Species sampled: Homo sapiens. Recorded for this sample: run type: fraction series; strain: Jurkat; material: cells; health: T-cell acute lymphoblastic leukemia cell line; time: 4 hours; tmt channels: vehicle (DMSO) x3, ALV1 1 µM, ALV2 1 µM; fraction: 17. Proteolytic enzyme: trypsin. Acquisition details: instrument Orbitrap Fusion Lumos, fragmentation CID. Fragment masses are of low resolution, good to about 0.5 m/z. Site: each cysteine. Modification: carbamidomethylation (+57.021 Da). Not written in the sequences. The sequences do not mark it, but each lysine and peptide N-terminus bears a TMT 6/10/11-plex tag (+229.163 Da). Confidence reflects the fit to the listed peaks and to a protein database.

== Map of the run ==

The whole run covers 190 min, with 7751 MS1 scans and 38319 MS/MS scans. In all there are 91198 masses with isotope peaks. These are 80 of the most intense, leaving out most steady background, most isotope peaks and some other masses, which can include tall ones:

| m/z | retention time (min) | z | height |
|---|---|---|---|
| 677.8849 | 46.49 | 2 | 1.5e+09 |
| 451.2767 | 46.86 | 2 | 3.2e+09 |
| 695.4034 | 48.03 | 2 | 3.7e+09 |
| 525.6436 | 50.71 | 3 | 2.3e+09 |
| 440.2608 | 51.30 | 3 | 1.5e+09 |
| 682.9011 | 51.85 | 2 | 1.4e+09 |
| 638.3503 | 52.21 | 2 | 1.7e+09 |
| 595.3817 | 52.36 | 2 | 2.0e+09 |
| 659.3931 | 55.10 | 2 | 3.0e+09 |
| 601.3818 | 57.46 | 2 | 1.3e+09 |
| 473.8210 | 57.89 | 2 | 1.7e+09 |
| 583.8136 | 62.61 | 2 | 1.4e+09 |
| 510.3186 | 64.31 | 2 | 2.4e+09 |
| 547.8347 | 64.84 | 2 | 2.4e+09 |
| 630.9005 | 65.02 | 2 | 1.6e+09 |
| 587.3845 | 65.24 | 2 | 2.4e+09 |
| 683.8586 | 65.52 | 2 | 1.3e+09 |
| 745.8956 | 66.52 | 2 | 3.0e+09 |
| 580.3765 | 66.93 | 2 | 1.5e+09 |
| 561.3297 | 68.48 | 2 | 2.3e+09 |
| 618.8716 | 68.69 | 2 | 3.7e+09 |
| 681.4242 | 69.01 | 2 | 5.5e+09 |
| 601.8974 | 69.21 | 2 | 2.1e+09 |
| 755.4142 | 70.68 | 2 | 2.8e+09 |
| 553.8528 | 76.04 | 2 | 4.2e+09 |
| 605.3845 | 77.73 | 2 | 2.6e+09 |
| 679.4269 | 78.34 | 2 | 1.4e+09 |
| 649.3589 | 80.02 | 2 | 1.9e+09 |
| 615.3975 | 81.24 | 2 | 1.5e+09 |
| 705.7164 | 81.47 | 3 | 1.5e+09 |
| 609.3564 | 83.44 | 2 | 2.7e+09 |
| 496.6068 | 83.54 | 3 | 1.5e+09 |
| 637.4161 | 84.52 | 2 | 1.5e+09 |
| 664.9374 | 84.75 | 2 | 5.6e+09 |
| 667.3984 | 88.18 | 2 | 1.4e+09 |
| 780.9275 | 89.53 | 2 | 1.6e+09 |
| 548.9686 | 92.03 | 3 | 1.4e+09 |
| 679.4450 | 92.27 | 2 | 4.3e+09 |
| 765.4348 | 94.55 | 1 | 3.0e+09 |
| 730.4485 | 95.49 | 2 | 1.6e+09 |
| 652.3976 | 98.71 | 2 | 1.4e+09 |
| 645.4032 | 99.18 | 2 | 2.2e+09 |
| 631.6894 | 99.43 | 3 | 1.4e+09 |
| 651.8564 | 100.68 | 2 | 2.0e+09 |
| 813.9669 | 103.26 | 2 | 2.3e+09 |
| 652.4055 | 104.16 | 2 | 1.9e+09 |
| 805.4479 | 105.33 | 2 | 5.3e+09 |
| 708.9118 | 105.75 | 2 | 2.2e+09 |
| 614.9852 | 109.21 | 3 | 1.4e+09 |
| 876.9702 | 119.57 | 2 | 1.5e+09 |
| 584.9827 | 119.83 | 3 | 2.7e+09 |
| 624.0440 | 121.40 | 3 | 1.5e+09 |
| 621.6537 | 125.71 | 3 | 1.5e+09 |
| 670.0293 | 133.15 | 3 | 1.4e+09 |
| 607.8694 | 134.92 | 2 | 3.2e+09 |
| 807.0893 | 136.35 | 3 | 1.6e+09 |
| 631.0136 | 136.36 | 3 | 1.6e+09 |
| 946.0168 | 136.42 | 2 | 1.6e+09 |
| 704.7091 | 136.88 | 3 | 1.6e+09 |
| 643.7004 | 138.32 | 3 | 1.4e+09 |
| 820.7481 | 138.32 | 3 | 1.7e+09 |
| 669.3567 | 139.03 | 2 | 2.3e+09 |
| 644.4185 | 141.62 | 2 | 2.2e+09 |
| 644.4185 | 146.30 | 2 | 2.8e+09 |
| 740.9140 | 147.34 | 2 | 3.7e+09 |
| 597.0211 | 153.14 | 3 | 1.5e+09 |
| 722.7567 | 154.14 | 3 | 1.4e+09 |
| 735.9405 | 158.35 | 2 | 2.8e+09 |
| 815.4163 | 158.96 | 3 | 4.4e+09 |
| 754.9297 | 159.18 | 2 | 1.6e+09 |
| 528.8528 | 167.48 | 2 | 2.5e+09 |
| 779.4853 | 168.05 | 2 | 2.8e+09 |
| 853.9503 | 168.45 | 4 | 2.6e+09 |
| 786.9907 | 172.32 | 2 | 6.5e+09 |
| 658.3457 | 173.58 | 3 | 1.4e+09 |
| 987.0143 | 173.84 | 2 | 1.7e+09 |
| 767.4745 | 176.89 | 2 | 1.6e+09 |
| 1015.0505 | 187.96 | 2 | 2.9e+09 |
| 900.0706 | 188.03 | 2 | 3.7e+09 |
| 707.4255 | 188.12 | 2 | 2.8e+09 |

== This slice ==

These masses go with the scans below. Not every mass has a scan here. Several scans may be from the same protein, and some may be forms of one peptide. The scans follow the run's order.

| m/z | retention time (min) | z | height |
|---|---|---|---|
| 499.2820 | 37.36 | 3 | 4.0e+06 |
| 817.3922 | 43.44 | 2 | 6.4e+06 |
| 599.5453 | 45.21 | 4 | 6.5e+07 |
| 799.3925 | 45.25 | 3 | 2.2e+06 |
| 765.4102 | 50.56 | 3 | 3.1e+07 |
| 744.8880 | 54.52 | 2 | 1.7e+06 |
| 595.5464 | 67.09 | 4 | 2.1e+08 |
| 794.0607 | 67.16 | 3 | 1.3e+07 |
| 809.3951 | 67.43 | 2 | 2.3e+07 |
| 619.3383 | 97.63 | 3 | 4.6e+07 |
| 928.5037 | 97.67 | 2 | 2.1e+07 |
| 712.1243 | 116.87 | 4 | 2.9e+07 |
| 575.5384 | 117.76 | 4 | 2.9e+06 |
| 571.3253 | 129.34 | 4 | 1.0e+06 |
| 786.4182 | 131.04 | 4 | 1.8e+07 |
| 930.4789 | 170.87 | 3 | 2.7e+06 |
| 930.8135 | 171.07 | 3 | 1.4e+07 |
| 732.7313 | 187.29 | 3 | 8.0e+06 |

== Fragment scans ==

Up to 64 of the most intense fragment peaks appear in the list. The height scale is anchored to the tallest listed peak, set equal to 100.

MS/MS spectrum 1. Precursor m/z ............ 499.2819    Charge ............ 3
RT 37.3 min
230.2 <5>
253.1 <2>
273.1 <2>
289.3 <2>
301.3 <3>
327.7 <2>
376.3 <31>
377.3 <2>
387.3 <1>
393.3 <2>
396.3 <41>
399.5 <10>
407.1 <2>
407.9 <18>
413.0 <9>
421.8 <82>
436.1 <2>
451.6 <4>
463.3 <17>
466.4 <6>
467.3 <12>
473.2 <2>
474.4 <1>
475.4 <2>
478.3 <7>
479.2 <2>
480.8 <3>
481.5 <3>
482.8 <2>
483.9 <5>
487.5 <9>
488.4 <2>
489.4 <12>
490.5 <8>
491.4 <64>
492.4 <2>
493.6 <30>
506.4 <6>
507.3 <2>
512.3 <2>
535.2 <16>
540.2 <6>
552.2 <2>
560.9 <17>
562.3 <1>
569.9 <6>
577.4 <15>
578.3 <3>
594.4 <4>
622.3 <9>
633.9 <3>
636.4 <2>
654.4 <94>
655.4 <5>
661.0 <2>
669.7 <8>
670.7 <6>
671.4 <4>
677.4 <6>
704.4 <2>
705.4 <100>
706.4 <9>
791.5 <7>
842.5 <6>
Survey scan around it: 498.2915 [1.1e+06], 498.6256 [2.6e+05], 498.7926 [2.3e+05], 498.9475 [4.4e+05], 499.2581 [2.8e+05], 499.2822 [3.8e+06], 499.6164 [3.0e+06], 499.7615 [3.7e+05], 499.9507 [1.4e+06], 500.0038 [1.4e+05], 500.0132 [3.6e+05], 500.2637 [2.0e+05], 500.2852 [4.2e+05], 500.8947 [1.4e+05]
Call: YLAQHYDK - 99%
Source protein: N-alpha-acetyltransferase 15, NatA auxiliary subunit (NAA15, Q9BXJ9)
Fragment assignments:
230.2 <5> (n/a)
253.1 <2> (n/a)
273.1 <2> (n/a)
289.3 <2> (n/a)
301.3 <3> (n/a)
327.7 <2> (n/a)
376.3 <31> (y1)
377.3 <2> (y1 M+1)
387.3 <1> (n/a)
393.3 <2> (b1)
396.3 <41> (y4^2)
399.5 <10> (n/a)
407.1 <2> (n/a)
407.9 <18> (n/a)
413.0 <9> (b5-H2O^2)
421.8 <82> (b5^2)
436.1 <2> (n/a)
451.6 <4> (n/a)
463.3 <17> (n/a)
466.4 <6> (n/a)
467.3 <12> (n/a)
473.2 <2> (n/a)
474.4 <1> (n/a)
475.4 <2> (n/a)
478.3 <7> (n/a)
479.2 <2> (n/a)
480.8 <3> (n/a)
481.5 <3> (n/a)
482.8 <2> (n/a)
483.9 <5> (n/a)
487.5 <9> (n/a)
488.4 <2> (n/a)
489.4 <12> (b2-NH3)
490.5 <8> (n/a)
491.4 <64> (y2)
492.4 <2> (y2 M+1)
493.6 <30> (precursor-H2O^3)
506.4 <6> (b2)
507.3 <2> (b2 M+1)
512.3 <2> (n/a)
535.2 <16> (n/a)
540.2 <6> (n/a)
552.2 <2> (n/a)
560.9 <17> (b7^2)
562.3 <1> (n/a)
569.9 <6> (n/a)
577.4 <15> (b3)
578.3 <3> (b3 M+1)
594.4 <4> (n/a)
622.3 <9> (n/a)
633.9 <3> (n/a)
636.4 <2> (n/a)
654.4 <94> (y3)
655.4 <5> (y3 M+1)
661.0 <2> (n/a)
669.7 <8> (n/a)
670.7 <6> (n/a)
671.4 <4> (n/a)
677.4 <6> (n/a)
704.4 <2> (n/a)
705.4 <100> (b4)
706.4 <9> (b4 M+1)
791.5 <7> (y4)
842.5 <6> (b5)

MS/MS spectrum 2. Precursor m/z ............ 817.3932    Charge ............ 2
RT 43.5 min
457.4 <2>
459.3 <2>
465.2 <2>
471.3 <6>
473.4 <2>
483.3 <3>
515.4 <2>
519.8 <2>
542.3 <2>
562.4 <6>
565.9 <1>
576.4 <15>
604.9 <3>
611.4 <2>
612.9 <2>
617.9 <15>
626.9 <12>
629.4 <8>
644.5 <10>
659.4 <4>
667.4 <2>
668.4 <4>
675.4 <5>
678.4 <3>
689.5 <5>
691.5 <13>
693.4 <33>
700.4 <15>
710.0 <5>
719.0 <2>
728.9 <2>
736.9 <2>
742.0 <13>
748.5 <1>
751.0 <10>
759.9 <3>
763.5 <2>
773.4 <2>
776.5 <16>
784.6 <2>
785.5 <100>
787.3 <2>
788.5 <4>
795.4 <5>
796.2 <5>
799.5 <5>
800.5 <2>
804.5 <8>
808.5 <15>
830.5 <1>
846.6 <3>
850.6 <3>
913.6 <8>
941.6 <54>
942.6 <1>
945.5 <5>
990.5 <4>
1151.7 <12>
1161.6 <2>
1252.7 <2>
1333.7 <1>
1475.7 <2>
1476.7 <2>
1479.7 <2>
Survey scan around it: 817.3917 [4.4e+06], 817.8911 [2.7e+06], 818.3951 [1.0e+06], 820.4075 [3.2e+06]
Call: ATLECHPLTM(ox)TD - 99%
Source protein: Kinesin-like protein KIF2C (KIF2C, Q99661)
Fragment assignments:
457.4 <2> (n/a)
459.3 <2> (n/a)
465.2 <2> (y4-H2O)
471.3 <6> (b6^2)
473.4 <2> (n/a)
483.3 <3> (y4)
515.4 <2> (b3)
519.8 <2> (b7^2)
542.3 <2> (n/a)
562.4 <6> (n/a)
565.9 <1> (n/a)
576.4 <15> (b8^2)
604.9 <3> (n/a)
611.4 <2> (n/a)
612.9 <2> (n/a)
617.9 <15> (b9-H2O^2)
626.9 <12> (b9^2)
629.4 <8> (n/a)
644.5 <10> (b4)
659.4 <4> (n/a)
667.4 <2> (y11^2)
668.4 <4> (n/a)
675.4 <5> (y6-H2O)
678.4 <3> (n/a)
689.5 <5> (n/a)
691.5 <13> (b10-H2O^2)
693.4 <33> (y6)
700.4 <15> (b10^2)
710.0 <5> (n/a)
719.0 <2> (n/a)
728.9 <2> (n/a)
736.9 <2> (n/a)
742.0 <13> (b11-H2O^2)
748.5 <1> (n/a)
751.0 <10> (b11^2)
759.9 <3> (n/a)
763.5 <2> (n/a)
773.4 <2> (n/a)
776.5 <16> (a5)
784.6 <2> (n/a)
785.5 <100> (n/a)
787.3 <2> (n/a)
788.5 <4> (n/a)
795.4 <5> (n/a)
796.2 <5> (n/a)
799.5 <5> (n/a)
800.5 <2> (n/a)
804.5 <8> (b5)
808.5 <15> (precursor-H2O^2)
830.5 <1> (n/a)
846.6 <3> (n/a)
850.6 <3> (n/a)
913.6 <8> (a6)
941.6 <54> (b6)
942.6 <1> (b6 M+1)
945.5 <5> (n/a)
990.5 <4> (y8)
1151.7 <12> (b8)
1161.6 <2> (n/a)
1252.7 <2> (b9)
1333.7 <1> (n/a)
1475.7 <2> (n/a)
1476.7 <2> (n/a)
1479.7 <2> (n/a)

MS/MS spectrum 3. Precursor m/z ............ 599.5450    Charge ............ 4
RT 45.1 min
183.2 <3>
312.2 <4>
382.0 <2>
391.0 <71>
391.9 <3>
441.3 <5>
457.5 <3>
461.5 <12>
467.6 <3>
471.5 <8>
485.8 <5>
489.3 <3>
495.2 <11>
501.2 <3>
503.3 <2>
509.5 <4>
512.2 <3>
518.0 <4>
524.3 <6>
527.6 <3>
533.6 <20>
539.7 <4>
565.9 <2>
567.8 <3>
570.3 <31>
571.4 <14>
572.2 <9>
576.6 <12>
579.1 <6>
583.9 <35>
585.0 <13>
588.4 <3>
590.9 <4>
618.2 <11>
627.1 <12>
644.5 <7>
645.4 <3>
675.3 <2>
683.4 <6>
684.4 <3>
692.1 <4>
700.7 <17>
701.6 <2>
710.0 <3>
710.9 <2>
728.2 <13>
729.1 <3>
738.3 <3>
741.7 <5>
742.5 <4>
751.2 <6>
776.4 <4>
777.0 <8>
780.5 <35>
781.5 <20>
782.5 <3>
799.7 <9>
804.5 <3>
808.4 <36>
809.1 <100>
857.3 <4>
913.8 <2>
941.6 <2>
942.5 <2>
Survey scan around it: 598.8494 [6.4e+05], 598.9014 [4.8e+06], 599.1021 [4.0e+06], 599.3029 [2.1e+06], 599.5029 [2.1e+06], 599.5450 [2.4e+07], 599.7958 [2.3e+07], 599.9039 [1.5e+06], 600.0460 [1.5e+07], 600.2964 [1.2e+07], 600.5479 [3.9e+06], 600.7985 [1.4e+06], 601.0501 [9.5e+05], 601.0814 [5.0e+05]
Relative to scan 2, the neutral mass is about 761.38 Da heavier. Recurring here: scan 2's b4, b5, b6, b8^2, b9^2 and b10^2.
Call: ATLECHPLTM(ox)TDPIEEHR - 99%
Source protein: Kinesin-like protein KIF2C (KIF2C, Q99661)
Fragment assignments:
183.2 <3> (n/a)
312.2 <4> (y2)
382.0 <2> (n/a)
391.0 <71> (y6^2)
391.9 <3> (n/a)
441.3 <5> (y3)
457.5 <3> (n/a)
461.5 <12> (n/a)
467.6 <3> (n/a)
471.5 <8> (n/a)
485.8 <5> (n/a)
489.3 <3> (n/a)
495.2 <11> (n/a)
501.2 <3> (n/a)
503.3 <2> (n/a)
509.5 <4> (n/a)
512.2 <3> (n/a)
518.0 <4> (n/a)
524.3 <6> (n/a)
527.6 <3> (n/a)
533.6 <20> (n/a)
539.7 <4> (n/a)
565.9 <2> (n/a)
567.8 <3> (n/a)
570.3 <31> (y4)
571.4 <14> (y4 M+1)
572.2 <9> (n/a)
576.6 <12> (b8^2)
579.1 <6> (n/a)
583.9 <35> (n/a)
585.0 <13> (n/a)
588.4 <3> (n/a)
590.9 <4> (n/a)
618.2 <11> (b9-H2O^2)
627.1 <12> (b9^2)
644.5 <7> (b4)
645.4 <3> (b4 M+1)
675.3 <2> (n/a)
683.4 <6> (y5)
684.4 <3> (y5 M+1)
692.1 <4> (n/a)
700.7 <17> (b10^2)
701.6 <2> (n/a)
710.0 <3> (n/a)
710.9 <2> (n/a)
728.2 <13> (y12^2)
729.1 <3> (n/a)
738.3 <3> (n/a)
741.7 <5> (n/a)
742.5 <4> (n/a)
751.2 <6> (n/a)
776.4 <4> (n/a)
777.0 <8> (n/a)
780.5 <35> (y6)
781.5 <20> (y6 M+1)
782.5 <3> (n/a)
799.7 <9> (b12-H2O^2)
804.5 <3> (b5)
808.4 <36> (b12^2)
809.1 <100> (n/a)
857.3 <4> (n/a)
913.8 <2> (n/a)
941.6 <2> (b6)
942.5 <2> (n/a)

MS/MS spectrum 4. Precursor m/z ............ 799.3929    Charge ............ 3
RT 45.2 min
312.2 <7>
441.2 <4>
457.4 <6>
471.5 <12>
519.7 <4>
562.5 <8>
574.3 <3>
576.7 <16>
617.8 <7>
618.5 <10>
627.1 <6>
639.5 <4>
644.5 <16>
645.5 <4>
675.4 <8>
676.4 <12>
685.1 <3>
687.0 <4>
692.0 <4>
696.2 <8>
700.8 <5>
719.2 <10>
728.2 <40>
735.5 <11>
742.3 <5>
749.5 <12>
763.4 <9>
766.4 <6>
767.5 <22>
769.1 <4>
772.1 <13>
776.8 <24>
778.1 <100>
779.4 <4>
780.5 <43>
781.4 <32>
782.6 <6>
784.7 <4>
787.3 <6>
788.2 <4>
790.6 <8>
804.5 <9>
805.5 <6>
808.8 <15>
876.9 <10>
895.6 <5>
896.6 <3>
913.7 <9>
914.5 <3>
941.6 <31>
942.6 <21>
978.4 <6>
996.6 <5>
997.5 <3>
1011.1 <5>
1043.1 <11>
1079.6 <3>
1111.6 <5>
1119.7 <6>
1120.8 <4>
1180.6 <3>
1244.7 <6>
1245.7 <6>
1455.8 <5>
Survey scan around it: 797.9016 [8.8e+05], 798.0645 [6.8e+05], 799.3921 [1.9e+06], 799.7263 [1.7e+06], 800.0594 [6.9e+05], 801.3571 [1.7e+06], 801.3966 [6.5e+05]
Call: ATLECHPLTM(ox)TDPIEEHR via the M+1 peak - 99%
Source protein: Kinesin-like protein KIF2C (KIF2C, Q99661)
Fragment assignments:
312.2 <7> (y2)
441.2 <4> (y3)
457.4 <6> (n/a)
471.5 <12> (b6^2)
519.7 <4> (n/a)
562.5 <8> (n/a)
574.3 <3> (n/a)
576.7 <16> (b8^2)
617.8 <7> (n/a)
618.5 <10> (n/a)
627.1 <6> (b9^2)
639.5 <4> (n/a)
644.5 <16> (b4)
645.5 <4> (b4 M+1)
675.4 <8> (n/a)
676.4 <12> (n/a)
685.1 <3> (n/a)
687.0 <4> (n/a)
692.0 <4> (n/a)
696.2 <8> (n/a)
700.8 <5> (n/a)
719.2 <10> (y12-H2O^2 or y12-NH3^2)
728.2 <40> (y12^2)
735.5 <11> (n/a)
742.3 <5> (n/a)
749.5 <12> (n/a)
763.4 <9> (y6-NH3)
766.4 <6> (n/a)
767.5 <22> (n/a)
769.1 <4> (n/a)
772.1 <13> (n/a)
776.8 <24> (n/a)
778.1 <100> (n/a)
779.4 <4> (n/a)
780.5 <43> (y6)
781.4 <32> (n/a)
782.6 <6> (n/a)
784.7 <4> (n/a)
787.3 <6> (n/a)
788.2 <4> (n/a)
790.6 <8> (n/a)
804.5 <9> (b5)
805.5 <6> (b5 M+1)
808.8 <15> (b12^2)
876.9 <10> (y14^2)
895.6 <5> (y7)
896.6 <3> (y7 M+1)
913.7 <9> (b14^2)
914.5 <3> (n/a)
941.6 <31> (b6)
942.6 <21> (b6 M+1)
978.4 <6> (n/a)
996.6 <5> (y8)
997.5 <3> (n/a)
1011.1 <5> (n/a)
1043.1 <11> (n/a)
1079.6 <3> (n/a)
1111.6 <5> (n/a)
1119.7 <6> (n/a)
1120.8 <4> (n/a)
1180.6 <3> (n/a)
1244.7 <6> (y10)
1245.7 <6> (n/a)
1455.8 <5> (n/a)

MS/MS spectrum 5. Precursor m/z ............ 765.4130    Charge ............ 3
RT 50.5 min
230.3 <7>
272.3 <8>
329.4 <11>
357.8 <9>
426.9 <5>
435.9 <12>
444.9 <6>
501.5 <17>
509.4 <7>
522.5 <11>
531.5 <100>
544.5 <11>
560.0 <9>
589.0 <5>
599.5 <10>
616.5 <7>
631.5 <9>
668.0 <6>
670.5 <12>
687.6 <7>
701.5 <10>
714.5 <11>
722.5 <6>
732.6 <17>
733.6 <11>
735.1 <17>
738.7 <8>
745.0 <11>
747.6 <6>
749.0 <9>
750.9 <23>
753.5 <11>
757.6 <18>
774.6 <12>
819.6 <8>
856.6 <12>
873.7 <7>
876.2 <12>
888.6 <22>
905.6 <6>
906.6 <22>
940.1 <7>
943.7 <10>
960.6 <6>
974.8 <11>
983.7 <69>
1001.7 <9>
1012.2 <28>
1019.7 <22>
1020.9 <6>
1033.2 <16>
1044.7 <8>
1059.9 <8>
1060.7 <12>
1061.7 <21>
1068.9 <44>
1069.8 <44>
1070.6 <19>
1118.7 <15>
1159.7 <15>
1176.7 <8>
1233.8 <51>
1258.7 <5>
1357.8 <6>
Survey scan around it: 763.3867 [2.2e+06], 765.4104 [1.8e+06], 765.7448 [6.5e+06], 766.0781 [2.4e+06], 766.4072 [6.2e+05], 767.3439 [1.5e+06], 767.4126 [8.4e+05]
Call: VSQSTSSLVDTSVSATSRPR - 99%
Source protein: Patatin-like phospholipase domain-containing protein 6 (PNPLA6, Q8IY17)
Fragment assignments:
230.3 <7> (n/a)
272.3 <8> (y2)
329.4 <11> (b1)
357.8 <9> (n/a)
426.9 <5> (n/a)
435.9 <12> (n/a)
444.9 <6> (n/a)
501.5 <17> (n/a)
509.4 <7> (n/a)
522.5 <11> (n/a)
531.5 <100> (y10^2)
544.5 <11> (b3)
560.0 <9> (n/a)
589.0 <5> (y11^2)
599.5 <10> (y5-NH3)
616.5 <7> (y5)
631.5 <9> (b4)
668.0 <6> (b11^2)
670.5 <12> (y6-NH3)
687.6 <7> (y6)
701.5 <10> (n/a)
714.5 <11> (b5-H2O)
722.5 <6> (n/a)
732.6 <17> (b5)
733.6 <11> (n/a)
735.1 <17> (n/a)
738.7 <8> (y14^2)
745.0 <11> (n/a)
747.6 <6> (n/a)
749.0 <9> (n/a)
750.9 <23> (n/a)
753.5 <11> (n/a)
757.6 <18> (y7-NH3)
774.6 <12> (y7)
819.6 <8> (b6)
856.6 <12> (y8-NH3)
873.7 <7> (y8)
876.2 <12> (y17^2)
888.6 <22> (b7-H2O)
905.6 <6> (n/a)
906.6 <22> (b7)
940.1 <7> (y18^2)
943.7 <10> (y9-NH3)
960.6 <6> (y9)
974.8 <11> (y19-H2O^2)
983.7 <69> (y19^2)
1001.7 <9> (b8-H2O)
1012.2 <28> (b18^2)
1019.7 <22> (b8)
1020.9 <6> (b8 M+1)
1033.2 <16> (n/a)
1044.7 <8> (y10-NH3)
1059.9 <8> (n/a)
1060.7 <12> (b19^2)
1061.7 <21> (y10)
1068.9 <44> (n/a)
1069.8 <44> (n/a)
1070.6 <19> (n/a)
1118.7 <15> (b9)
1159.7 <15> (y11-NH3)
1176.7 <8> (y11)
1233.8 <51> (b10)
1258.7 <5> (y12-NH3)
1357.8 <6> (n/a)

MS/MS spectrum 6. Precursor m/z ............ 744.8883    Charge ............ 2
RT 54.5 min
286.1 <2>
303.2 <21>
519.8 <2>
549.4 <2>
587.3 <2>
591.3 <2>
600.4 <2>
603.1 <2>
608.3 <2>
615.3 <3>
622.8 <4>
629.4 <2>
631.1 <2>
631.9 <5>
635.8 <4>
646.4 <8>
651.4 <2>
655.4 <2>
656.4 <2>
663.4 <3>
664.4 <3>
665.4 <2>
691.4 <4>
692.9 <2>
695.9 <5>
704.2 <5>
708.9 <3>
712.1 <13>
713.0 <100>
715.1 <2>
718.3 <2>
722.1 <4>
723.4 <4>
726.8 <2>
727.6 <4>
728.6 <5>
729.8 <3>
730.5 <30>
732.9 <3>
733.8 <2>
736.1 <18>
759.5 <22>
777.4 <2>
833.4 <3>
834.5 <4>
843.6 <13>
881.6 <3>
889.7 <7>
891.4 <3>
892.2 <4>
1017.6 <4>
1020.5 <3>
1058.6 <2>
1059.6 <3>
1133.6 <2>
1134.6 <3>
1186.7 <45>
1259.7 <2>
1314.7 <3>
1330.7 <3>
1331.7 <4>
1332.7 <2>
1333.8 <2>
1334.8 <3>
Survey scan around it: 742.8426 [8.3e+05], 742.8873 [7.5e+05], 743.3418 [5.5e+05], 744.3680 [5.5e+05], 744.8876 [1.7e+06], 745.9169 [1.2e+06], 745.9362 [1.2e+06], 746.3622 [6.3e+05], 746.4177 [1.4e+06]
Call: SLGQDIPMDQR - 99%
Source protein: E3 ubiquitin-protein ligase HUWE1 (HUWE1, Q7Z6Z7)
Fragment assignments:
286.1 <2> (n/a)
303.2 <21> (y2)
519.8 <2> (n/a)
549.4 <2> (y4)
587.3 <2> (n/a)
591.3 <2> (n/a)
600.4 <2> (n/a)
603.1 <2> (n/a)
608.3 <2> (n/a)
615.3 <3> (b4)
622.8 <4> (n/a)
629.4 <2> (y5-NH3)
631.1 <2> (n/a)
631.9 <5> (n/a)
635.8 <4> (n/a)
646.4 <8> (y5)
651.4 <2> (n/a)
655.4 <2> (n/a)
656.4 <2> (n/a)
663.4 <3> (n/a)
664.4 <3> (n/a)
665.4 <2> (n/a)
691.4 <4> (n/a)
692.9 <2> (n/a)
695.9 <5> (n/a)
704.2 <5> (n/a)
708.9 <3> (n/a)
712.1 <13> (n/a)
713.0 <100> (n/a)
715.1 <2> (n/a)
718.3 <2> (n/a)
722.1 <4> (n/a)
723.4 <4> (n/a)
726.8 <2> (n/a)
727.6 <4> (n/a)
728.6 <5> (n/a)
729.8 <3> (n/a)
730.5 <30> (b5)
732.9 <3> (n/a)
733.8 <2> (n/a)
736.1 <18> (precursor-H2O^2)
759.5 <22> (y6)
777.4 <2> (n/a)
833.4 <3> (n/a)
834.5 <4> (n/a)
843.6 <13> (b6)
881.6 <3> (n/a)
889.7 <7> (n/a)
891.4 <3> (n/a)
892.2 <4> (n/a)
1017.6 <4> (n/a)
1020.5 <3> (n/a)
1058.6 <2> (n/a)
1059.6 <3> (y9)
1133.6 <2> (n/a)
1134.6 <3> (n/a)
1186.7 <45> (b9)
1259.7 <2> (n/a)
1314.7 <3> (b10)
1330.7 <3> (n/a)
1331.7 <4> (n/a)
1332.7 <2> (n/a)
1333.8 <2> (n/a)
1334.8 <3> (n/a)

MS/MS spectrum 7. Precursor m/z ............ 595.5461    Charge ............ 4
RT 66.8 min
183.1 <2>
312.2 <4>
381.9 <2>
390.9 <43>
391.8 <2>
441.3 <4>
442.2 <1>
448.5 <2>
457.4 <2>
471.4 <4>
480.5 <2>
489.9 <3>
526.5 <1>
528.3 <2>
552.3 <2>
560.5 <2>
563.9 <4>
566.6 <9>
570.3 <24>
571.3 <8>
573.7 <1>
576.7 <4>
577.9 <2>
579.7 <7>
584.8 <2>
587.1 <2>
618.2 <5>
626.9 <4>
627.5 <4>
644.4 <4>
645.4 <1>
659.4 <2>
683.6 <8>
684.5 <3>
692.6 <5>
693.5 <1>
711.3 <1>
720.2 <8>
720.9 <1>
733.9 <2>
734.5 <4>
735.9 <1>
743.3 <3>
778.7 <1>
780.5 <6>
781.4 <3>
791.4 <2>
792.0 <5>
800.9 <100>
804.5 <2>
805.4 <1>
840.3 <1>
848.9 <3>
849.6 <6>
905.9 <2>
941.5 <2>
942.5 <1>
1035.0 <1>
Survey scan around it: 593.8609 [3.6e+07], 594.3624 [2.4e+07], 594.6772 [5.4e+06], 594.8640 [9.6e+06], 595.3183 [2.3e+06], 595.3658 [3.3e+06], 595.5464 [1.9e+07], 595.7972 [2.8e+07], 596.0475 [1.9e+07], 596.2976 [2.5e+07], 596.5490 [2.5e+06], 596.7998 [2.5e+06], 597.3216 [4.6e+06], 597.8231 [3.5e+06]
Against scan 3, this peptide measures about 16.00 Da lighter. The peaks in common include that scan's b4, b9^2, y2, y3, y4, y6 and y6^2. Moved by the same mass, divided by the ion's charge: scan 3's b12^2 to 800.9.
Call: ATLECHPLTMTDPIEEHR - 99%
Source protein: Kinesin-like protein KIF2C (KIF2C, Q99661)
Fragment assignments:
183.1 <2> (n/a)
312.2 <4> (y2)
381.9 <2> (n/a)
390.9 <43> (y6^2)
391.8 <2> (n/a)
441.3 <4> (y3)
442.2 <1> (y3 M+1)
448.5 <2> (n/a)
457.4 <2> (n/a)
471.4 <4> (b6^2)
480.5 <2> (n/a)
489.9 <3> (n/a)
526.5 <1> (n/a)
528.3 <2> (n/a)
552.3 <2> (n/a)
560.5 <2> (n/a)
563.9 <4> (n/a)
566.6 <9> (n/a)
570.3 <24> (y4)
571.3 <8> (y4 M+1)
573.7 <1> (n/a)
576.7 <4> (n/a)
577.9 <2> (n/a)
579.7 <7> (n/a)
584.8 <2> (n/a)
587.1 <2> (n/a)
618.2 <5> (n/a)
626.9 <4> (b9^2)
627.5 <4> (n/a)
644.4 <4> (b4)
645.4 <1> (b4 M+1)
659.4 <2> (n/a)
683.6 <8> (n/a)
684.5 <3> (n/a)
692.6 <5> (n/a)
693.5 <1> (n/a)
711.3 <1> (n/a)
720.2 <8> (n/a)
720.9 <1> (n/a)
733.9 <2> (n/a)
734.5 <4> (n/a)
735.9 <1> (n/a)
743.3 <3> (n/a)
778.7 <1> (n/a)
780.5 <6> (y6)
781.4 <3> (y6 M+1)
791.4 <2> (n/a)
792.0 <5> (n/a)
800.9 <100> (b12^2)
804.5 <2> (n/a)
805.4 <1> (n/a)
840.3 <1> (n/a)
848.9 <3> (n/a)
849.6 <6> (n/a)
905.9 <2> (n/a)
941.5 <2> (n/a)
942.5 <1> (n/a)
1035.0 <1> (n/a)

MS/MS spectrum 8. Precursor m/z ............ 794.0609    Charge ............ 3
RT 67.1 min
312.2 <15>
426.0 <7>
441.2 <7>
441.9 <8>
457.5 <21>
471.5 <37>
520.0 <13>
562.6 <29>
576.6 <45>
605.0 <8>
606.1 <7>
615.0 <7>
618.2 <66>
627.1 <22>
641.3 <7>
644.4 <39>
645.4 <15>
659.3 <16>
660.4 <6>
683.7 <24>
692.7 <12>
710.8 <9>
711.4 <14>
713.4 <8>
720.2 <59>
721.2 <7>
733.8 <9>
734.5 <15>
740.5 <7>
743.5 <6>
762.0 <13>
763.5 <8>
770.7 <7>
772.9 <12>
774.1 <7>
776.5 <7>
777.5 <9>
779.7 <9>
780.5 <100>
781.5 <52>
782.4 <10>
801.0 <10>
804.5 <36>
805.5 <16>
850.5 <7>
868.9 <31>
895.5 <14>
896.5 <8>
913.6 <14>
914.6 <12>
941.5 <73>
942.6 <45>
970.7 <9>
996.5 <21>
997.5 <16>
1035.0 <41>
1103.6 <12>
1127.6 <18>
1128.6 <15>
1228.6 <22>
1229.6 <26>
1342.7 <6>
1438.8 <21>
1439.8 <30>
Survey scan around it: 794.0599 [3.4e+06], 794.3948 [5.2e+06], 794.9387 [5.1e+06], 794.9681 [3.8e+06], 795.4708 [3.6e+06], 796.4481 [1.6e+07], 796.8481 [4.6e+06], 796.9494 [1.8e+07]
Call: ATLECHPLTMTDPIEEHR via the M+1 peak - 99%
Source protein: Kinesin-like protein KIF2C (KIF2C, Q99661)
Fragment assignments:
312.2 <15> (y2)
426.0 <7> (n/a)
441.2 <7> (y3)
441.9 <8> (n/a)
457.5 <21> (n/a)
471.5 <37> (b6^2)
520.0 <13> (b7^2)
562.6 <29> (n/a)
576.6 <45> (b8^2)
605.0 <8> (n/a)
606.1 <7> (n/a)
615.0 <7> (y10^2)
618.2 <66> (b9-H2O^2)
627.1 <22> (b9^2)
641.3 <7> (n/a)
644.4 <39> (b4)
645.4 <15> (b4 M+1)
659.3 <16> (n/a)
660.4 <6> (n/a)
683.7 <24> (n/a)
692.7 <12> (b10^2)
710.8 <9> (n/a)
711.4 <14> (n/a)
713.4 <8> (n/a)
720.2 <59> (y12^2)
721.2 <7> (n/a)
733.8 <9> (n/a)
734.5 <15> (n/a)
740.5 <7> (n/a)
743.5 <6> (n/a)
762.0 <13> (n/a)
763.5 <8> (y6-NH3)
770.7 <7> (n/a)
772.9 <12> (n/a)
774.1 <7> (n/a)
776.5 <7> (a5)
777.5 <9> (n/a)
779.7 <9> (y13-H2O^2)
780.5 <100> (y6)
781.5 <52> (y6 M+1)
782.4 <10> (n/a)
801.0 <10> (n/a)
804.5 <36> (b5)
805.5 <16> (b5 M+1)
850.5 <7> (n/a)
868.9 <31> (y14^2)
895.5 <14> (y7)
896.5 <8> (n/a)
913.6 <14> (a6)
914.6 <12> (n/a)
941.5 <73> (b6)
942.6 <45> (b6 M+1)
970.7 <9> (n/a)
996.5 <21> (y8)
997.5 <16> (y8 M+1)
1035.0 <41> (b16^2)
1103.6 <12> (n/a)
1127.6 <18> (y9)
1128.6 <15> (y9 M+1)
1228.6 <22> (y10)
1229.6 <26> (n/a)
1342.7 <6> (n/a)
1438.8 <21> (y12)
1439.8 <30> (n/a)

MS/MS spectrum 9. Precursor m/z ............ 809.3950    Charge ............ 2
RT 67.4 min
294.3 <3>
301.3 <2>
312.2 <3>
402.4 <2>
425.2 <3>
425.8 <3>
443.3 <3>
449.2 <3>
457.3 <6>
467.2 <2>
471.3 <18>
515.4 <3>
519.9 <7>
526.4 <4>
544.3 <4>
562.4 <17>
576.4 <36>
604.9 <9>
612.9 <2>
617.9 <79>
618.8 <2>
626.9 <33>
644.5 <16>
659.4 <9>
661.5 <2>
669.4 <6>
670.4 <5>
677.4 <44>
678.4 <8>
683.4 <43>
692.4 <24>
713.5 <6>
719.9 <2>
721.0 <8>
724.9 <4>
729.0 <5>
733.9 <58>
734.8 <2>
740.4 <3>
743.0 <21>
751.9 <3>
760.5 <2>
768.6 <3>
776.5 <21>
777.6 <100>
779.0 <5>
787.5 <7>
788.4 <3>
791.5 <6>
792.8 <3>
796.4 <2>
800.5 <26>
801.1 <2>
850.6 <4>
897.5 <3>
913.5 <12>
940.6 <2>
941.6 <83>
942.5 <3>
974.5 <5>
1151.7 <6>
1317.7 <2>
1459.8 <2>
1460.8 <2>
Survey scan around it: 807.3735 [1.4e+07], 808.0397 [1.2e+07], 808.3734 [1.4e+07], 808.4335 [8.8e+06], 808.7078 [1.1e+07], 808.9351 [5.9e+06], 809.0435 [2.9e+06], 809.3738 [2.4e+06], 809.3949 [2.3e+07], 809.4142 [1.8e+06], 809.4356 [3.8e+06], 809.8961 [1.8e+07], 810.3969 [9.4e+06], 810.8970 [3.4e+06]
Against scan 2, this peptide measures about 16.00 Da lighter. Recurring here: that scan's b3, b4, b6, b6^2, b8, b8^2 and b9^2. Moved by the same mass, divided by the ion's charge: scan 2's b10^2 to 692.4, b11^2 to 743.0, y4 to 467.2, y6 to 677.4, y8 to 974.5.
Call: ATLECHPLTMTD - 99%
Source protein: Kinesin-like protein KIF2C (KIF2C, Q99661)
Fragment assignments:
294.3 <3> (n/a)
301.3 <2> (b1)
312.2 <3> (n/a)
402.4 <2> (b2)
425.2 <3> (n/a)
425.8 <3> (n/a)
443.3 <3> (n/a)
449.2 <3> (y4-H2O)
457.3 <6> (n/a)
467.2 <2> (y4)
471.3 <18> (b6^2)
515.4 <3> (b3)
519.9 <7> (n/a)
526.4 <4> (n/a)
544.3 <4> (n/a)
562.4 <17> (y5-H2O)
576.4 <36> (b8^2)
604.9 <9> (n/a)
612.9 <2> (n/a)
617.9 <79> (n/a)
618.8 <2> (n/a)
626.9 <33> (b9^2)
644.5 <16> (b4)
659.4 <9> (y11^2 or y6-H2O)
661.5 <2> (n/a)
669.4 <6> (n/a)
670.4 <5> (n/a)
677.4 <44> (y6)
678.4 <8> (y6 M+1)
683.4 <43> (n/a)
692.4 <24> (b10^2)
713.5 <6> (n/a)
719.9 <2> (n/a)
721.0 <8> (n/a)
724.9 <4> (n/a)
729.0 <5> (n/a)
733.9 <58> (n/a)
734.8 <2> (n/a)
740.4 <3> (n/a)
743.0 <21> (b11^2)
751.9 <3> (n/a)
760.5 <2> (n/a)
768.6 <3> (n/a)
776.5 <21> (a5)
777.6 <100> (n/a)
779.0 <5> (n/a)
787.5 <7> (n/a)
788.4 <3> (n/a)
791.5 <6> (n/a)
792.8 <3> (n/a)
796.4 <2> (y7-H2O)
800.5 <26> (precursor-H2O^2)
801.1 <2> (n/a)
850.6 <4> (n/a)
897.5 <3> (n/a)
913.5 <12> (a6)
940.6 <2> (n/a)
941.6 <83> (b6)
942.5 <3> (b6 M+1)
974.5 <5> (y8)
1151.7 <6> (b8)
1317.7 <2> (y11)
1459.8 <2> (n/a)
1460.8 <2> (n/a)

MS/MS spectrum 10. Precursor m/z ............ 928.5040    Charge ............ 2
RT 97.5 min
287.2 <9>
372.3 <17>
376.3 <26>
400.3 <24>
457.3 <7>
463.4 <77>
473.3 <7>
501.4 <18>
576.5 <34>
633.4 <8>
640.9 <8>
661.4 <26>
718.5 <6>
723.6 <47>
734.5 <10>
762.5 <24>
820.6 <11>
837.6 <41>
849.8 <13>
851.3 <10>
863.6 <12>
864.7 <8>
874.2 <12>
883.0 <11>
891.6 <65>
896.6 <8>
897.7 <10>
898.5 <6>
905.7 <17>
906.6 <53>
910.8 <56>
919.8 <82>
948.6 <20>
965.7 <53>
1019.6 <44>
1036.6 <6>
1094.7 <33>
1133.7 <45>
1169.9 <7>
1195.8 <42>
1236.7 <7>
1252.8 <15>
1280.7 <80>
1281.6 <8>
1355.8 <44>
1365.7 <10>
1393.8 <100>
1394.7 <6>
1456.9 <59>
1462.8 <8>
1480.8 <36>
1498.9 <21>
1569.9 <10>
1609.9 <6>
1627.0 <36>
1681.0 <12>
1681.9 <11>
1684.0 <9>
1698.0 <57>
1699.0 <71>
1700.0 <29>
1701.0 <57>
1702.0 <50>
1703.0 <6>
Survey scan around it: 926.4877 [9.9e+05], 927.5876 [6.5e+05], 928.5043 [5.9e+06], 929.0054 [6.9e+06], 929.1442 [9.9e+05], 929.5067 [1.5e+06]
Call: GLTCTEQNFISK - 99%
Source protein: S-formylglutathione hydrolase (ESD, P10768)
Fragment assignments:
287.2 <9> (b1)
372.3 <17> (a2)
376.3 <26> (y1)
400.3 <24> (b2)
457.3 <7> (n/a)
463.4 <77> (y2)
473.3 <7> (a3)
501.4 <18> (b3)
576.5 <34> (y3)
633.4 <8> (a4)
640.9 <8> (n/a)
661.4 <26> (b4)
718.5 <6> (n/a)
723.6 <47> (y4)
734.5 <10> (a5)
762.5 <24> (b5)
820.6 <11> (y5-NH3)
837.6 <41> (y5)
849.8 <13> (n/a)
851.3 <10> (n/a)
863.6 <12> (a6)
864.7 <8> (n/a)
874.2 <12> (n/a)
883.0 <11> (n/a)
891.6 <65> (b6)
896.6 <8> (n/a)
897.7 <10> (n/a)
898.5 <6> (n/a)
905.7 <17> (n/a)
906.6 <53> (n/a)
910.8 <56> (n/a)
919.8 <82> (precursor-H2O^2)
948.6 <20> (y6-NH3)
965.7 <53> (y6)
1019.6 <44> (b7)
1036.6 <6> (n/a)
1094.7 <33> (y7)
1133.7 <45> (b8)
1169.9 <7> (n/a)
1195.8 <42> (y8)
1236.7 <7> (n/a)
1252.8 <15> (a9)
1280.7 <80> (b9)
1281.6 <8> (b9 M+1)
1355.8 <44> (y9)
1365.7 <10> (n/a)
1393.8 <100> (b10)
1394.7 <6> (b10 M+1)
1456.9 <59> (y10)
1462.8 <8> (b11-H2O)
1480.8 <36> (b11)
1498.9 <21> (n/a)
1569.9 <10> (y11)
1609.9 <6> (n/a)
1627.0 <36> (n/a)
1681.0 <12> (n/a)
1681.9 <11> (n/a)
1684.0 <9> (n/a)
1698.0 <57> (n/a)
1699.0 <71> (n/a)
1700.0 <29> (n/a)
1701.0 <57> (n/a)
1702.0 <50> (n/a)
1703.0 <6> (n/a)

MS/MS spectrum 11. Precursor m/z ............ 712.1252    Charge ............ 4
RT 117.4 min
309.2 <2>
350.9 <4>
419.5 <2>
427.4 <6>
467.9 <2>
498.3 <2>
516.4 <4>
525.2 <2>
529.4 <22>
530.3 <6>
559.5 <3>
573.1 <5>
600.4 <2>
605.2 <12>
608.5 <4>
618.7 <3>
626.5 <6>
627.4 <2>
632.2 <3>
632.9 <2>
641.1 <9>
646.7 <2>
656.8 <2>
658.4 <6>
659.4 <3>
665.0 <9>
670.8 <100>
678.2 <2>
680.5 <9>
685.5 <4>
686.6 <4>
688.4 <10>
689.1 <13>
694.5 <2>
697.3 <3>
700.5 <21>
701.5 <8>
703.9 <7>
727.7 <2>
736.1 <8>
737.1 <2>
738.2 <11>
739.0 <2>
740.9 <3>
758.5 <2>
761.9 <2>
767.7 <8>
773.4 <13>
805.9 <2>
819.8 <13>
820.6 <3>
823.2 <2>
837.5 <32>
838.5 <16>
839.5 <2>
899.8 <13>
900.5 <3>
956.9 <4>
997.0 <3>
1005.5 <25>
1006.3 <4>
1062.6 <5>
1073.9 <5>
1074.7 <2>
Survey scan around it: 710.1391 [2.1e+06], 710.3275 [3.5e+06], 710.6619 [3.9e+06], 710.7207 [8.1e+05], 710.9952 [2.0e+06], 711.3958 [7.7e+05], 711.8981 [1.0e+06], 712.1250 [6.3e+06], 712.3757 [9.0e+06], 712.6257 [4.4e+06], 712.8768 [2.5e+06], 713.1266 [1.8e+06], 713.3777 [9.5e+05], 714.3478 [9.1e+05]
Call: ALDPPNPNCYVCASKPEVTVR - 99%
Source protein: SUMO-activating enzyme subunit 2 (UBA2, Q9UBT2)
Fragment assignments:
309.2 <2> (n/a)
350.9 <4> (y6^2)
419.5 <2> (n/a)
427.4 <6> (n/a)
467.9 <2> (n/a)
498.3 <2> (n/a)
516.4 <4> (n/a)
525.2 <2> (n/a)
529.4 <22> (b3)
530.3 <6> (b3 M+1)
559.5 <3> (n/a)
573.1 <5> (n/a)
600.4 <2> (n/a)
605.2 <12> (n/a)
608.5 <4> (n/a)
618.7 <3> (n/a)
626.5 <6> (b4)
627.4 <2> (b4 M+1)
632.2 <3> (n/a)
632.9 <2> (n/a)
641.1 <9> (n/a)
646.7 <2> (n/a)
656.8 <2> (n/a)
658.4 <6> (n/a)
659.4 <3> (n/a)
665.0 <9> (n/a)
670.8 <100> (y15^3)
678.2 <2> (n/a)
680.5 <9> (n/a)
685.5 <4> (n/a)
686.6 <4> (n/a)
688.4 <10> (y10^2)
689.1 <13> (n/a)
694.5 <2> (n/a)
697.3 <3> (n/a)
700.5 <21> (y6)
701.5 <8> (y6 M+1)
703.9 <7> (n/a)
727.7 <2> (n/a)
736.1 <8> (b11^2)
737.1 <2> (n/a)
738.2 <11> (y11^2)
739.0 <2> (n/a)
740.9 <3> (n/a)
758.5 <2> (n/a)
761.9 <2> (n/a)
767.7 <8> (n/a)
773.4 <13> (y18^3)
805.9 <2> (n/a)
819.8 <13> (y12^2)
820.6 <3> (n/a)
823.2 <2> (n/a)
837.5 <32> (b6)
838.5 <16> (b6 M+1)
839.5 <2> (n/a)
899.8 <13> (y13^2)
900.5 <3> (n/a)
956.9 <4> (n/a)
997.0 <3> (n/a)
1005.5 <25> (y15^2)
1006.3 <4> (n/a)
1062.6 <5> (n/a)
1073.9 <5> (b15^2)
1074.7 <2> (n/a)

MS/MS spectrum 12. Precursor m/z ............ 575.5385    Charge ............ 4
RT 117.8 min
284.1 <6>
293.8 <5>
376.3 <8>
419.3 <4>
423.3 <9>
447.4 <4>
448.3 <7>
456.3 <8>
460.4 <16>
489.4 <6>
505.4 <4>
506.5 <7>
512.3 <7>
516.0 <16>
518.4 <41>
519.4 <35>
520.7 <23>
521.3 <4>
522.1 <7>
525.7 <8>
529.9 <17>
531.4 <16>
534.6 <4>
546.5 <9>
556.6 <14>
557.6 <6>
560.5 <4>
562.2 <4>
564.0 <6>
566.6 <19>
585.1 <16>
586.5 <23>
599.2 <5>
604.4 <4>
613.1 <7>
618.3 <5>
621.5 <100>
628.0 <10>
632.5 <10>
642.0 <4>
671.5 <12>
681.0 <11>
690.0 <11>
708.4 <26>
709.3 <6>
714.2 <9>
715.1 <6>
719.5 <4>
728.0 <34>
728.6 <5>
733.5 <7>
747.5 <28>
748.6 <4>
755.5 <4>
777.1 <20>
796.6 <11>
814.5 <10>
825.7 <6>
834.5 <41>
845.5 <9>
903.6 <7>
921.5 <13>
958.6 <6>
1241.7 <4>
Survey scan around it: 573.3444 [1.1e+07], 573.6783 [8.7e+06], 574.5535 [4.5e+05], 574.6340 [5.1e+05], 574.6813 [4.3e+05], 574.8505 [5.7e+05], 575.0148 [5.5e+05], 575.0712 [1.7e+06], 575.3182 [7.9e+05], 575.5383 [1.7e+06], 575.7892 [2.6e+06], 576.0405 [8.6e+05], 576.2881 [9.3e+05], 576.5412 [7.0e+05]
Call: AFAIDSSHPWLHECMIR - 99%
Source protein: N-alpha-acetyltransferase 15, NatA auxiliary subunit (NAA15, Q9BXJ9)
Fragment assignments:
284.1 <6> (n/a)
293.8 <5> (n/a)
376.3 <8> (n/a)
419.3 <4> (y3)
423.3 <9> (y6^2)
447.4 <4> (n/a)
448.3 <7> (b2)
456.3 <8> (n/a)
460.4 <16> (y10^3)
489.4 <6> (n/a)
505.4 <4> (n/a)
506.5 <7> (n/a)
512.3 <7> (n/a)
516.0 <16> (n/a)
518.4 <41> (y12^3)
519.4 <35> (n/a)
520.7 <23> (n/a)
521.3 <4> (n/a)
522.1 <7> (n/a)
525.7 <8> (n/a)
529.9 <17> (b8^2)
531.4 <16> (b12^3)
534.6 <4> (n/a)
546.5 <9> (n/a)
556.6 <14> (n/a)
557.6 <6> (n/a)
560.5 <4> (n/a)
562.2 <4> (n/a)
564.0 <6> (n/a)
566.6 <19> (n/a)
585.1 <16> (n/a)
586.5 <23> (n/a)
599.2 <5> (n/a)
604.4 <4> (a4)
613.1 <7> (n/a)
618.3 <5> (n/a)
621.5 <100> (y9^2)
628.0 <10> (b14^3)
632.5 <10> (b4)
642.0 <4> (n/a)
671.5 <12> (b10^2)
681.0 <11> (y10-H2O^2)
690.0 <11> (y10^2)
708.4 <26> (y5)
709.3 <6> (y5 M+1)
714.2 <9> (n/a)
715.1 <6> (n/a)
719.5 <4> (n/a)
728.0 <34> (b11^2)
728.6 <5> (n/a)
733.5 <7> (y11^2)
747.5 <28> (b5)
748.6 <4> (b5 M+1)
755.5 <4> (n/a)
777.1 <20> (y12^2)
796.6 <11> (b12^2)
814.5 <10> (n/a)
825.7 <6> (n/a)
834.5 <41> (b6 or y13^2)
845.5 <9> (y6)
903.6 <7> (b7-H2O)
921.5 <13> (b7)
958.6 <6> (y7)
1241.7 <4> (y9)

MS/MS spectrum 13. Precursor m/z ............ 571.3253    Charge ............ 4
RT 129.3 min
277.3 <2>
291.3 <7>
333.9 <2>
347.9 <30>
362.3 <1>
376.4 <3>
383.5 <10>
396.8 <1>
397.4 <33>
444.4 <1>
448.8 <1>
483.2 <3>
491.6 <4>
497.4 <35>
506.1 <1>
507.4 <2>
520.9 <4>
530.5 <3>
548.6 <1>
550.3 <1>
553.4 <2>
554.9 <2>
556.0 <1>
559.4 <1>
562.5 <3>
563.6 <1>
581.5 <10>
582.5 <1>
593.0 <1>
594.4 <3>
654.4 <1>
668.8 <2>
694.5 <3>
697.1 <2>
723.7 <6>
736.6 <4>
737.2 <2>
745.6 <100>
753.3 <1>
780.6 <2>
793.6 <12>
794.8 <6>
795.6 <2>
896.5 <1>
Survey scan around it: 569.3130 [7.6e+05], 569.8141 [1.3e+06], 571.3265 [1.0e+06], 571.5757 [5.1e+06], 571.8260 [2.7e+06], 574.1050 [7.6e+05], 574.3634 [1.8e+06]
Call: ITHLVPGTFNHLESMK - 99%
Source protein: Peroxidasin homolog (PXDN, Q92626)
Fragment assignments:
277.3 <2> (n/a)
291.3 <7> (b3^2)
333.9 <2> (n/a)
347.9 <30> (b4^2)
362.3 <1> (n/a)
376.4 <3> (y1)
383.5 <10> (n/a)
396.8 <1> (n/a)
397.4 <33> (b5^2)
444.4 <1> (n/a)
448.8 <1> (n/a)
483.2 <3> (n/a)
491.6 <4> (n/a)
497.4 <35> (y11^3)
506.1 <1> (n/a)
507.4 <2> (n/a)
520.9 <4> (n/a)
530.5 <3> (n/a)
548.6 <1> (n/a)
550.3 <1> (n/a)
553.4 <2> (a3)
554.9 <2> (n/a)
556.0 <1> (n/a)
559.4 <1> (n/a)
562.5 <3> (n/a)
563.6 <1> (n/a)
581.5 <10> (b3)
582.5 <1> (b3 M+1)
593.0 <1> (n/a)
594.4 <3> (y3)
654.4 <1> (n/a)
668.8 <2> (n/a)
694.5 <3> (b4)
697.1 <2> (y10^2)
723.7 <6> (n/a)
736.6 <4> (y11-H2O^2)
737.2 <2> (n/a)
745.6 <100> (y11^2)
753.3 <1> (n/a)
780.6 <2> (n/a)
793.6 <12> (b5)
794.8 <6> (n/a)
795.6 <2> (n/a)
896.5 <1> (n/a)

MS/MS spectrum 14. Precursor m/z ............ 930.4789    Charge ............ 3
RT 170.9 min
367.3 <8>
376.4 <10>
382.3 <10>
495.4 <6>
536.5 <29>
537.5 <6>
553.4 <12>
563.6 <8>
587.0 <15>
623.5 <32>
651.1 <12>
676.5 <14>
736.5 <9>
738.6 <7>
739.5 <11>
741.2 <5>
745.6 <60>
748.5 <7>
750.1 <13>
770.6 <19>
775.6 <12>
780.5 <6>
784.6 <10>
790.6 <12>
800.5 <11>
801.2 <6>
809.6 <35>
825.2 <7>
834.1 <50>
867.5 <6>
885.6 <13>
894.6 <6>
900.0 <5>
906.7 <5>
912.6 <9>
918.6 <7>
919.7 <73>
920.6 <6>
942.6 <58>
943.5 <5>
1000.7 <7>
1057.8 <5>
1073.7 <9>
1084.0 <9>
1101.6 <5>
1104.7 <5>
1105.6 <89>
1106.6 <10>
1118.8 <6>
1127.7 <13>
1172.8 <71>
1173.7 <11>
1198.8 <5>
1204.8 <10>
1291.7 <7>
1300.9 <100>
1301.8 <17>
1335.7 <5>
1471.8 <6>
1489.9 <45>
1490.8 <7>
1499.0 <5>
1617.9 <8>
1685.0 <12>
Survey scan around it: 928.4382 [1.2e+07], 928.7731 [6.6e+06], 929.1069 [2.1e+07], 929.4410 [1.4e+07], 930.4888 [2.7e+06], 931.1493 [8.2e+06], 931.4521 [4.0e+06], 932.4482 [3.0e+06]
Call: GYLLNEPGVQPTSVYGDFSCK - 99%
Source protein: Interferon regulatory factor 1 (IRF1, P10914)
Fragment assignments:
367.3 <8> (n/a)
376.4 <10> (y1)
382.3 <10> (n/a)
495.4 <6> (n/a)
536.5 <29> (y2)
537.5 <6> (y2 M+1)
553.4 <12> (y7^2)
563.6 <8> (b3)
587.0 <15> (b9^2)
623.5 <32> (y3)
651.1 <12> (b10^2)
676.5 <14> (b4)
736.5 <9> (y11-H2O^2)
738.6 <7> (n/a)
739.5 <11> (n/a)
741.2 <5> (b12-H2O^2)
745.6 <60> (y11^2)
748.5 <7> (n/a)
750.1 <13> (b12^2)
770.6 <19> (y4)
775.6 <12> (n/a)
780.5 <6> (n/a)
784.6 <10> (b13-H2O^2)
790.6 <12> (b5)
800.5 <11> (y12-H2O^2)
801.2 <6> (n/a)
809.6 <35> (y12^2)
825.2 <7> (n/a)
834.1 <50> (b14-H2O^2)
867.5 <6> (y5-H2O)
885.6 <13> (y5)
894.6 <6> (n/a)
900.0 <5> (n/a)
906.7 <5> (n/a)
912.6 <9> (n/a)
918.6 <7> (n/a)
919.7 <73> (b6)
920.6 <6> (b6 M+1)
942.6 <58> (y6)
943.5 <5> (y6 M+1)
1000.7 <7> (y16^2)
1057.8 <5> (y17^2)
1073.7 <9> (b8)
1084.0 <9> (b18^2)
1101.6 <5> (n/a)
1104.7 <5> (n/a)
1105.6 <89> (y7)
1106.6 <10> (y7 M+1)
1118.8 <6> (b19-H2O^2)
1127.7 <13> (b19^2)
1172.8 <71> (b9)
1173.7 <11> (b9 M+1)
1198.8 <5> (b20-H2O^2)
1204.8 <10> (y8)
1291.7 <7> (y9)
1300.9 <100> (b10)
1301.8 <17> (b10 M+1)
1335.7 <5> (n/a)
1471.8 <6> (y11-H2O)
1489.9 <45> (y11)
1490.8 <7> (y11 M+1)
1499.0 <5> (b12)
1617.9 <8> (y12)
1685.0 <12> (b14)

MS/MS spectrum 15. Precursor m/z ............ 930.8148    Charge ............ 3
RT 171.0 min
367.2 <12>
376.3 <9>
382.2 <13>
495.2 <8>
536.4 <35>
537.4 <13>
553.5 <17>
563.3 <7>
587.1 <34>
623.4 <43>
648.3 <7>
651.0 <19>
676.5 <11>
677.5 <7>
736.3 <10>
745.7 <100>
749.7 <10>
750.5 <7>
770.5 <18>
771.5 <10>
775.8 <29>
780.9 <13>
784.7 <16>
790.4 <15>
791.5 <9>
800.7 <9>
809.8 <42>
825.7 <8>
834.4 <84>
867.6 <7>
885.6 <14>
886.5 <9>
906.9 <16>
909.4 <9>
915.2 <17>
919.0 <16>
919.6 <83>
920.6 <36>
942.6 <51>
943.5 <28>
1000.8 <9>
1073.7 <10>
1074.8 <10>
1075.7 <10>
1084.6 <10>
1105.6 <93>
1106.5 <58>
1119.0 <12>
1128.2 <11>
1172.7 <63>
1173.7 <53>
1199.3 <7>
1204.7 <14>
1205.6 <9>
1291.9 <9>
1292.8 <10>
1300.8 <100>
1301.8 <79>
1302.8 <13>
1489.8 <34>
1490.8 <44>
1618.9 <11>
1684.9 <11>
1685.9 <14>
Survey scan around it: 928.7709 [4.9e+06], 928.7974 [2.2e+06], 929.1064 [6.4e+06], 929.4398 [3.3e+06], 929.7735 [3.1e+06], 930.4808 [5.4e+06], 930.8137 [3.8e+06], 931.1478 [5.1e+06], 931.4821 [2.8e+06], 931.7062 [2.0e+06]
Call: GYLLNEPGVQPTSVYGDFSCK via the M+1 peak - 98%
Source protein: Interferon regulatory factor 1 (IRF1, P10914)
Fragment assignments:
367.2 <12> (n/a)
376.3 <9> (y1)
382.2 <13> (n/a)
495.2 <8> (n/a)
536.4 <35> (y2)
537.4 <13> (y2 M+1)
553.5 <17> (y7^2)
563.3 <7> (b3)
587.1 <34> (b9^2)
623.4 <43> (y3)
648.3 <7> (n/a)
651.0 <19> (b10^2)
676.5 <11> (b4)
677.5 <7> (n/a)
736.3 <10> (n/a)
745.7 <100> (y11^2)
749.7 <10> (n/a)
750.5 <7> (n/a)
770.5 <18> (y4)
771.5 <10> (y4 M+1)
775.8 <29> (n/a)
780.9 <13> (n/a)
784.7 <16> (b13-H2O^2)
790.4 <15> (b5)
791.5 <9> (b5 M+1)
800.7 <9> (y12-H2O^2)
809.8 <42> (y12^2)
825.7 <8> (n/a)
834.4 <84> (b14-H2O^2)
867.6 <7> (y5-H2O)
885.6 <14> (y5)
886.5 <9> (y5 M+1)
906.9 <16> (n/a)
909.4 <9> (n/a)
915.2 <17> (n/a)
919.0 <16> (n/a)
919.6 <83> (b6)
920.6 <36> (b6 M+1)
942.6 <51> (y6)
943.5 <28> (y6 M+1)
1000.8 <9> (y16^2)
1073.7 <10> (b8)
1074.8 <10> (n/a)
1075.7 <10> (n/a)
1084.6 <10> (n/a)
1105.6 <93> (y7)
1106.5 <58> (y7 M+1)
1119.0 <12> (n/a)
1128.2 <11> (n/a)
1172.7 <63> (b9)
1173.7 <53> (b9 M+1)
1199.3 <7> (n/a)
1204.7 <14> (y8)
1205.6 <9> (y8 M+1)
1291.9 <9> (n/a)
1292.8 <10> (n/a)
1300.8 <100> (b10)
1301.8 <79> (b10 M+1)
1302.8 <13> (n/a)
1489.8 <34> (y11)
1490.8 <44> (n/a)
1618.9 <11> (n/a)
1684.9 <11> (b14)
1685.9 <14> (b14 M+1)

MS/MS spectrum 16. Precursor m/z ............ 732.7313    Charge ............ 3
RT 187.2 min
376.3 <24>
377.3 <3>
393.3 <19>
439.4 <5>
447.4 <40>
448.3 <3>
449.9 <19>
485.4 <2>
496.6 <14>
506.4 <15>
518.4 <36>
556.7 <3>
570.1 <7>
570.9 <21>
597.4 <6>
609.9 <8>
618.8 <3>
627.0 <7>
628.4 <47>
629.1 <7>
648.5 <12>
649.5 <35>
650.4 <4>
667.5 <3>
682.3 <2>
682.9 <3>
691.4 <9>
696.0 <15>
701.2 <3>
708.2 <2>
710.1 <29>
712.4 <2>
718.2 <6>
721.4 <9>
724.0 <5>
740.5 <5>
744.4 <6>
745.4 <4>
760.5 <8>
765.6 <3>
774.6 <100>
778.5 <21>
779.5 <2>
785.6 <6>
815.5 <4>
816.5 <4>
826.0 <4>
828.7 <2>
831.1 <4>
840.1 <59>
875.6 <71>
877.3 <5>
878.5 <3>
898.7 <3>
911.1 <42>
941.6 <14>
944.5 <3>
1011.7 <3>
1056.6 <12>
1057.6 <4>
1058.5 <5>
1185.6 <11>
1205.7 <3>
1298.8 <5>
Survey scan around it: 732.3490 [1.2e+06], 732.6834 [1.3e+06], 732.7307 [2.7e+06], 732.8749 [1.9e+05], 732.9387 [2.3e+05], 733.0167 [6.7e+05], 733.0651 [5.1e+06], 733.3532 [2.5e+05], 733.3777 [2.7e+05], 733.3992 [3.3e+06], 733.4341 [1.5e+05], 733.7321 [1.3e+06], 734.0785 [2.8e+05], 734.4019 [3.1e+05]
Call: AIAYHLLEDYEMAAK - 99%
Source protein: N-alpha-acetyltransferase 15, NatA auxiliary subunit (NAA15, Q9BXJ9)
Fragment assignments:
376.3 <24> (y1)
377.3 <3> (y1 M+1)
393.3 <19> (b5^2)
439.4 <5> (n/a)
447.4 <40> (y2)
448.3 <3> (y2 M+1)
449.9 <19> (b6^2)
485.4 <2> (b3)
496.6 <14> (n/a)
506.4 <15> (b7^2)
518.4 <36> (y3)
556.7 <3> (n/a)
570.1 <7> (n/a)
570.9 <21> (b8^2)
597.4 <6> (n/a)
609.9 <8> (n/a)
618.8 <3> (n/a)
627.0 <7> (n/a)
628.4 <47> (b9^2)
629.1 <7> (n/a)
648.5 <12> (b4)
649.5 <35> (y4)
650.4 <4> (y4 M+1)
667.5 <3> (n/a)
682.3 <2> (n/a)
682.9 <3> (n/a)
691.4 <9> (n/a)
696.0 <15> (n/a)
701.2 <3> (n/a)
708.2 <2> (n/a)
710.1 <29> (b10^2)
712.4 <2> (n/a)
718.2 <6> (n/a)
721.4 <9> (n/a)
724.0 <5> (n/a)
740.5 <5> (n/a)
744.4 <6> (n/a)
745.4 <4> (n/a)
760.5 <8> (y5-H2O)
765.6 <3> (n/a)
774.6 <100> (b11^2)
778.5 <21> (y5)
779.5 <2> (y5 M+1)
785.6 <6> (b5)
815.5 <4> (n/a)
816.5 <4> (n/a)
826.0 <4> (n/a)
828.7 <2> (n/a)
831.1 <4> (n/a)
840.1 <59> (b12^2)
875.6 <71> (b13^2)
877.3 <5> (n/a)
878.5 <3> (n/a)
898.7 <3> (b6)
911.1 <42> (b14^2)
941.6 <14> (y6)
944.5 <3> (n/a)
1011.7 <3> (b7)
1056.6 <12> (y7)
1057.6 <4> (y7 M+1)
1058.5 <5> (n/a)
1185.6 <11> (y8)
1205.7 <3> (n/a)
1298.8 <5> (y9)

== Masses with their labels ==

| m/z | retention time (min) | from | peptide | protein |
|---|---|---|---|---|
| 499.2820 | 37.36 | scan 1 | YLAQHYDK | NAA15 |
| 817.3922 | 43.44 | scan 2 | ATLECHPLTM(ox)TD | KIF2C |
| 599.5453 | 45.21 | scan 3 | ATLECHPLTM(ox)TDPIEEHR | KIF2C |
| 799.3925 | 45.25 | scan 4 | ATLECHPLTM(ox)TDPIEEHR via the M+1 peak | KIF2C |
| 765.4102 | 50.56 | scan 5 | VSQSTSSLVDTSVSATSRPR | PNPLA6 |
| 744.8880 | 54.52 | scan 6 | SLGQDIPMDQR | HUWE1 |
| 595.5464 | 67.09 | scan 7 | ATLECHPLTMTDPIEEHR | KIF2C |
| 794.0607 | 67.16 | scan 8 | ATLECHPLTMTDPIEEHR via the M+1 peak | KIF2C |
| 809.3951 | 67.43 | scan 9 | ATLECHPLTMTD | KIF2C |
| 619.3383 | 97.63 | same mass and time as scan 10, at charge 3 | GLTCTEQNFISK | ESD |
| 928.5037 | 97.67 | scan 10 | GLTCTEQNFISK | ESD |
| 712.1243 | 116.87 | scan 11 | ALDPPNPNCYVCASKPEVTVR | UBA2 |
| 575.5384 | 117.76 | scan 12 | AFAIDSSHPWLHECMIR | NAA15 |
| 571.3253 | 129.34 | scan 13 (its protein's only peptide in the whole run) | ITHLVPGTFNHLESMK | PXDN (rests on one peptide) |
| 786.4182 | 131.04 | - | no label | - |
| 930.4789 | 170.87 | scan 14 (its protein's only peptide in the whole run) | GYLLNEPGVQPTSVYGDFSCK | IRF1 (rests on one peptide) |
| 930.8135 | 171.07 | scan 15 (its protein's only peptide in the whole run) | GYLLNEPGVQPTSVYGDFSCK via the M+1 peak | IRF1 (rests on one peptide) |
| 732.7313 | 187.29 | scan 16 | AIAYHLLEDYEMAAK | NAA15 |

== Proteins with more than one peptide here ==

- Scans 1, 12 and 16: 3 peptides of N-alpha-acetyltransferase 15, NatA auxiliary subunit (NAA15, Q9BXJ9). These scans cover residues 155-169, 379-386 and 698-714 of its 866 residues.
- Scans 2, 3, 4, 7, 8 and 9: 2 peptides of Kinesin-like protein KIF2C (KIF2C, Q99661). These scans cover residues 241-258 of its 725 residues.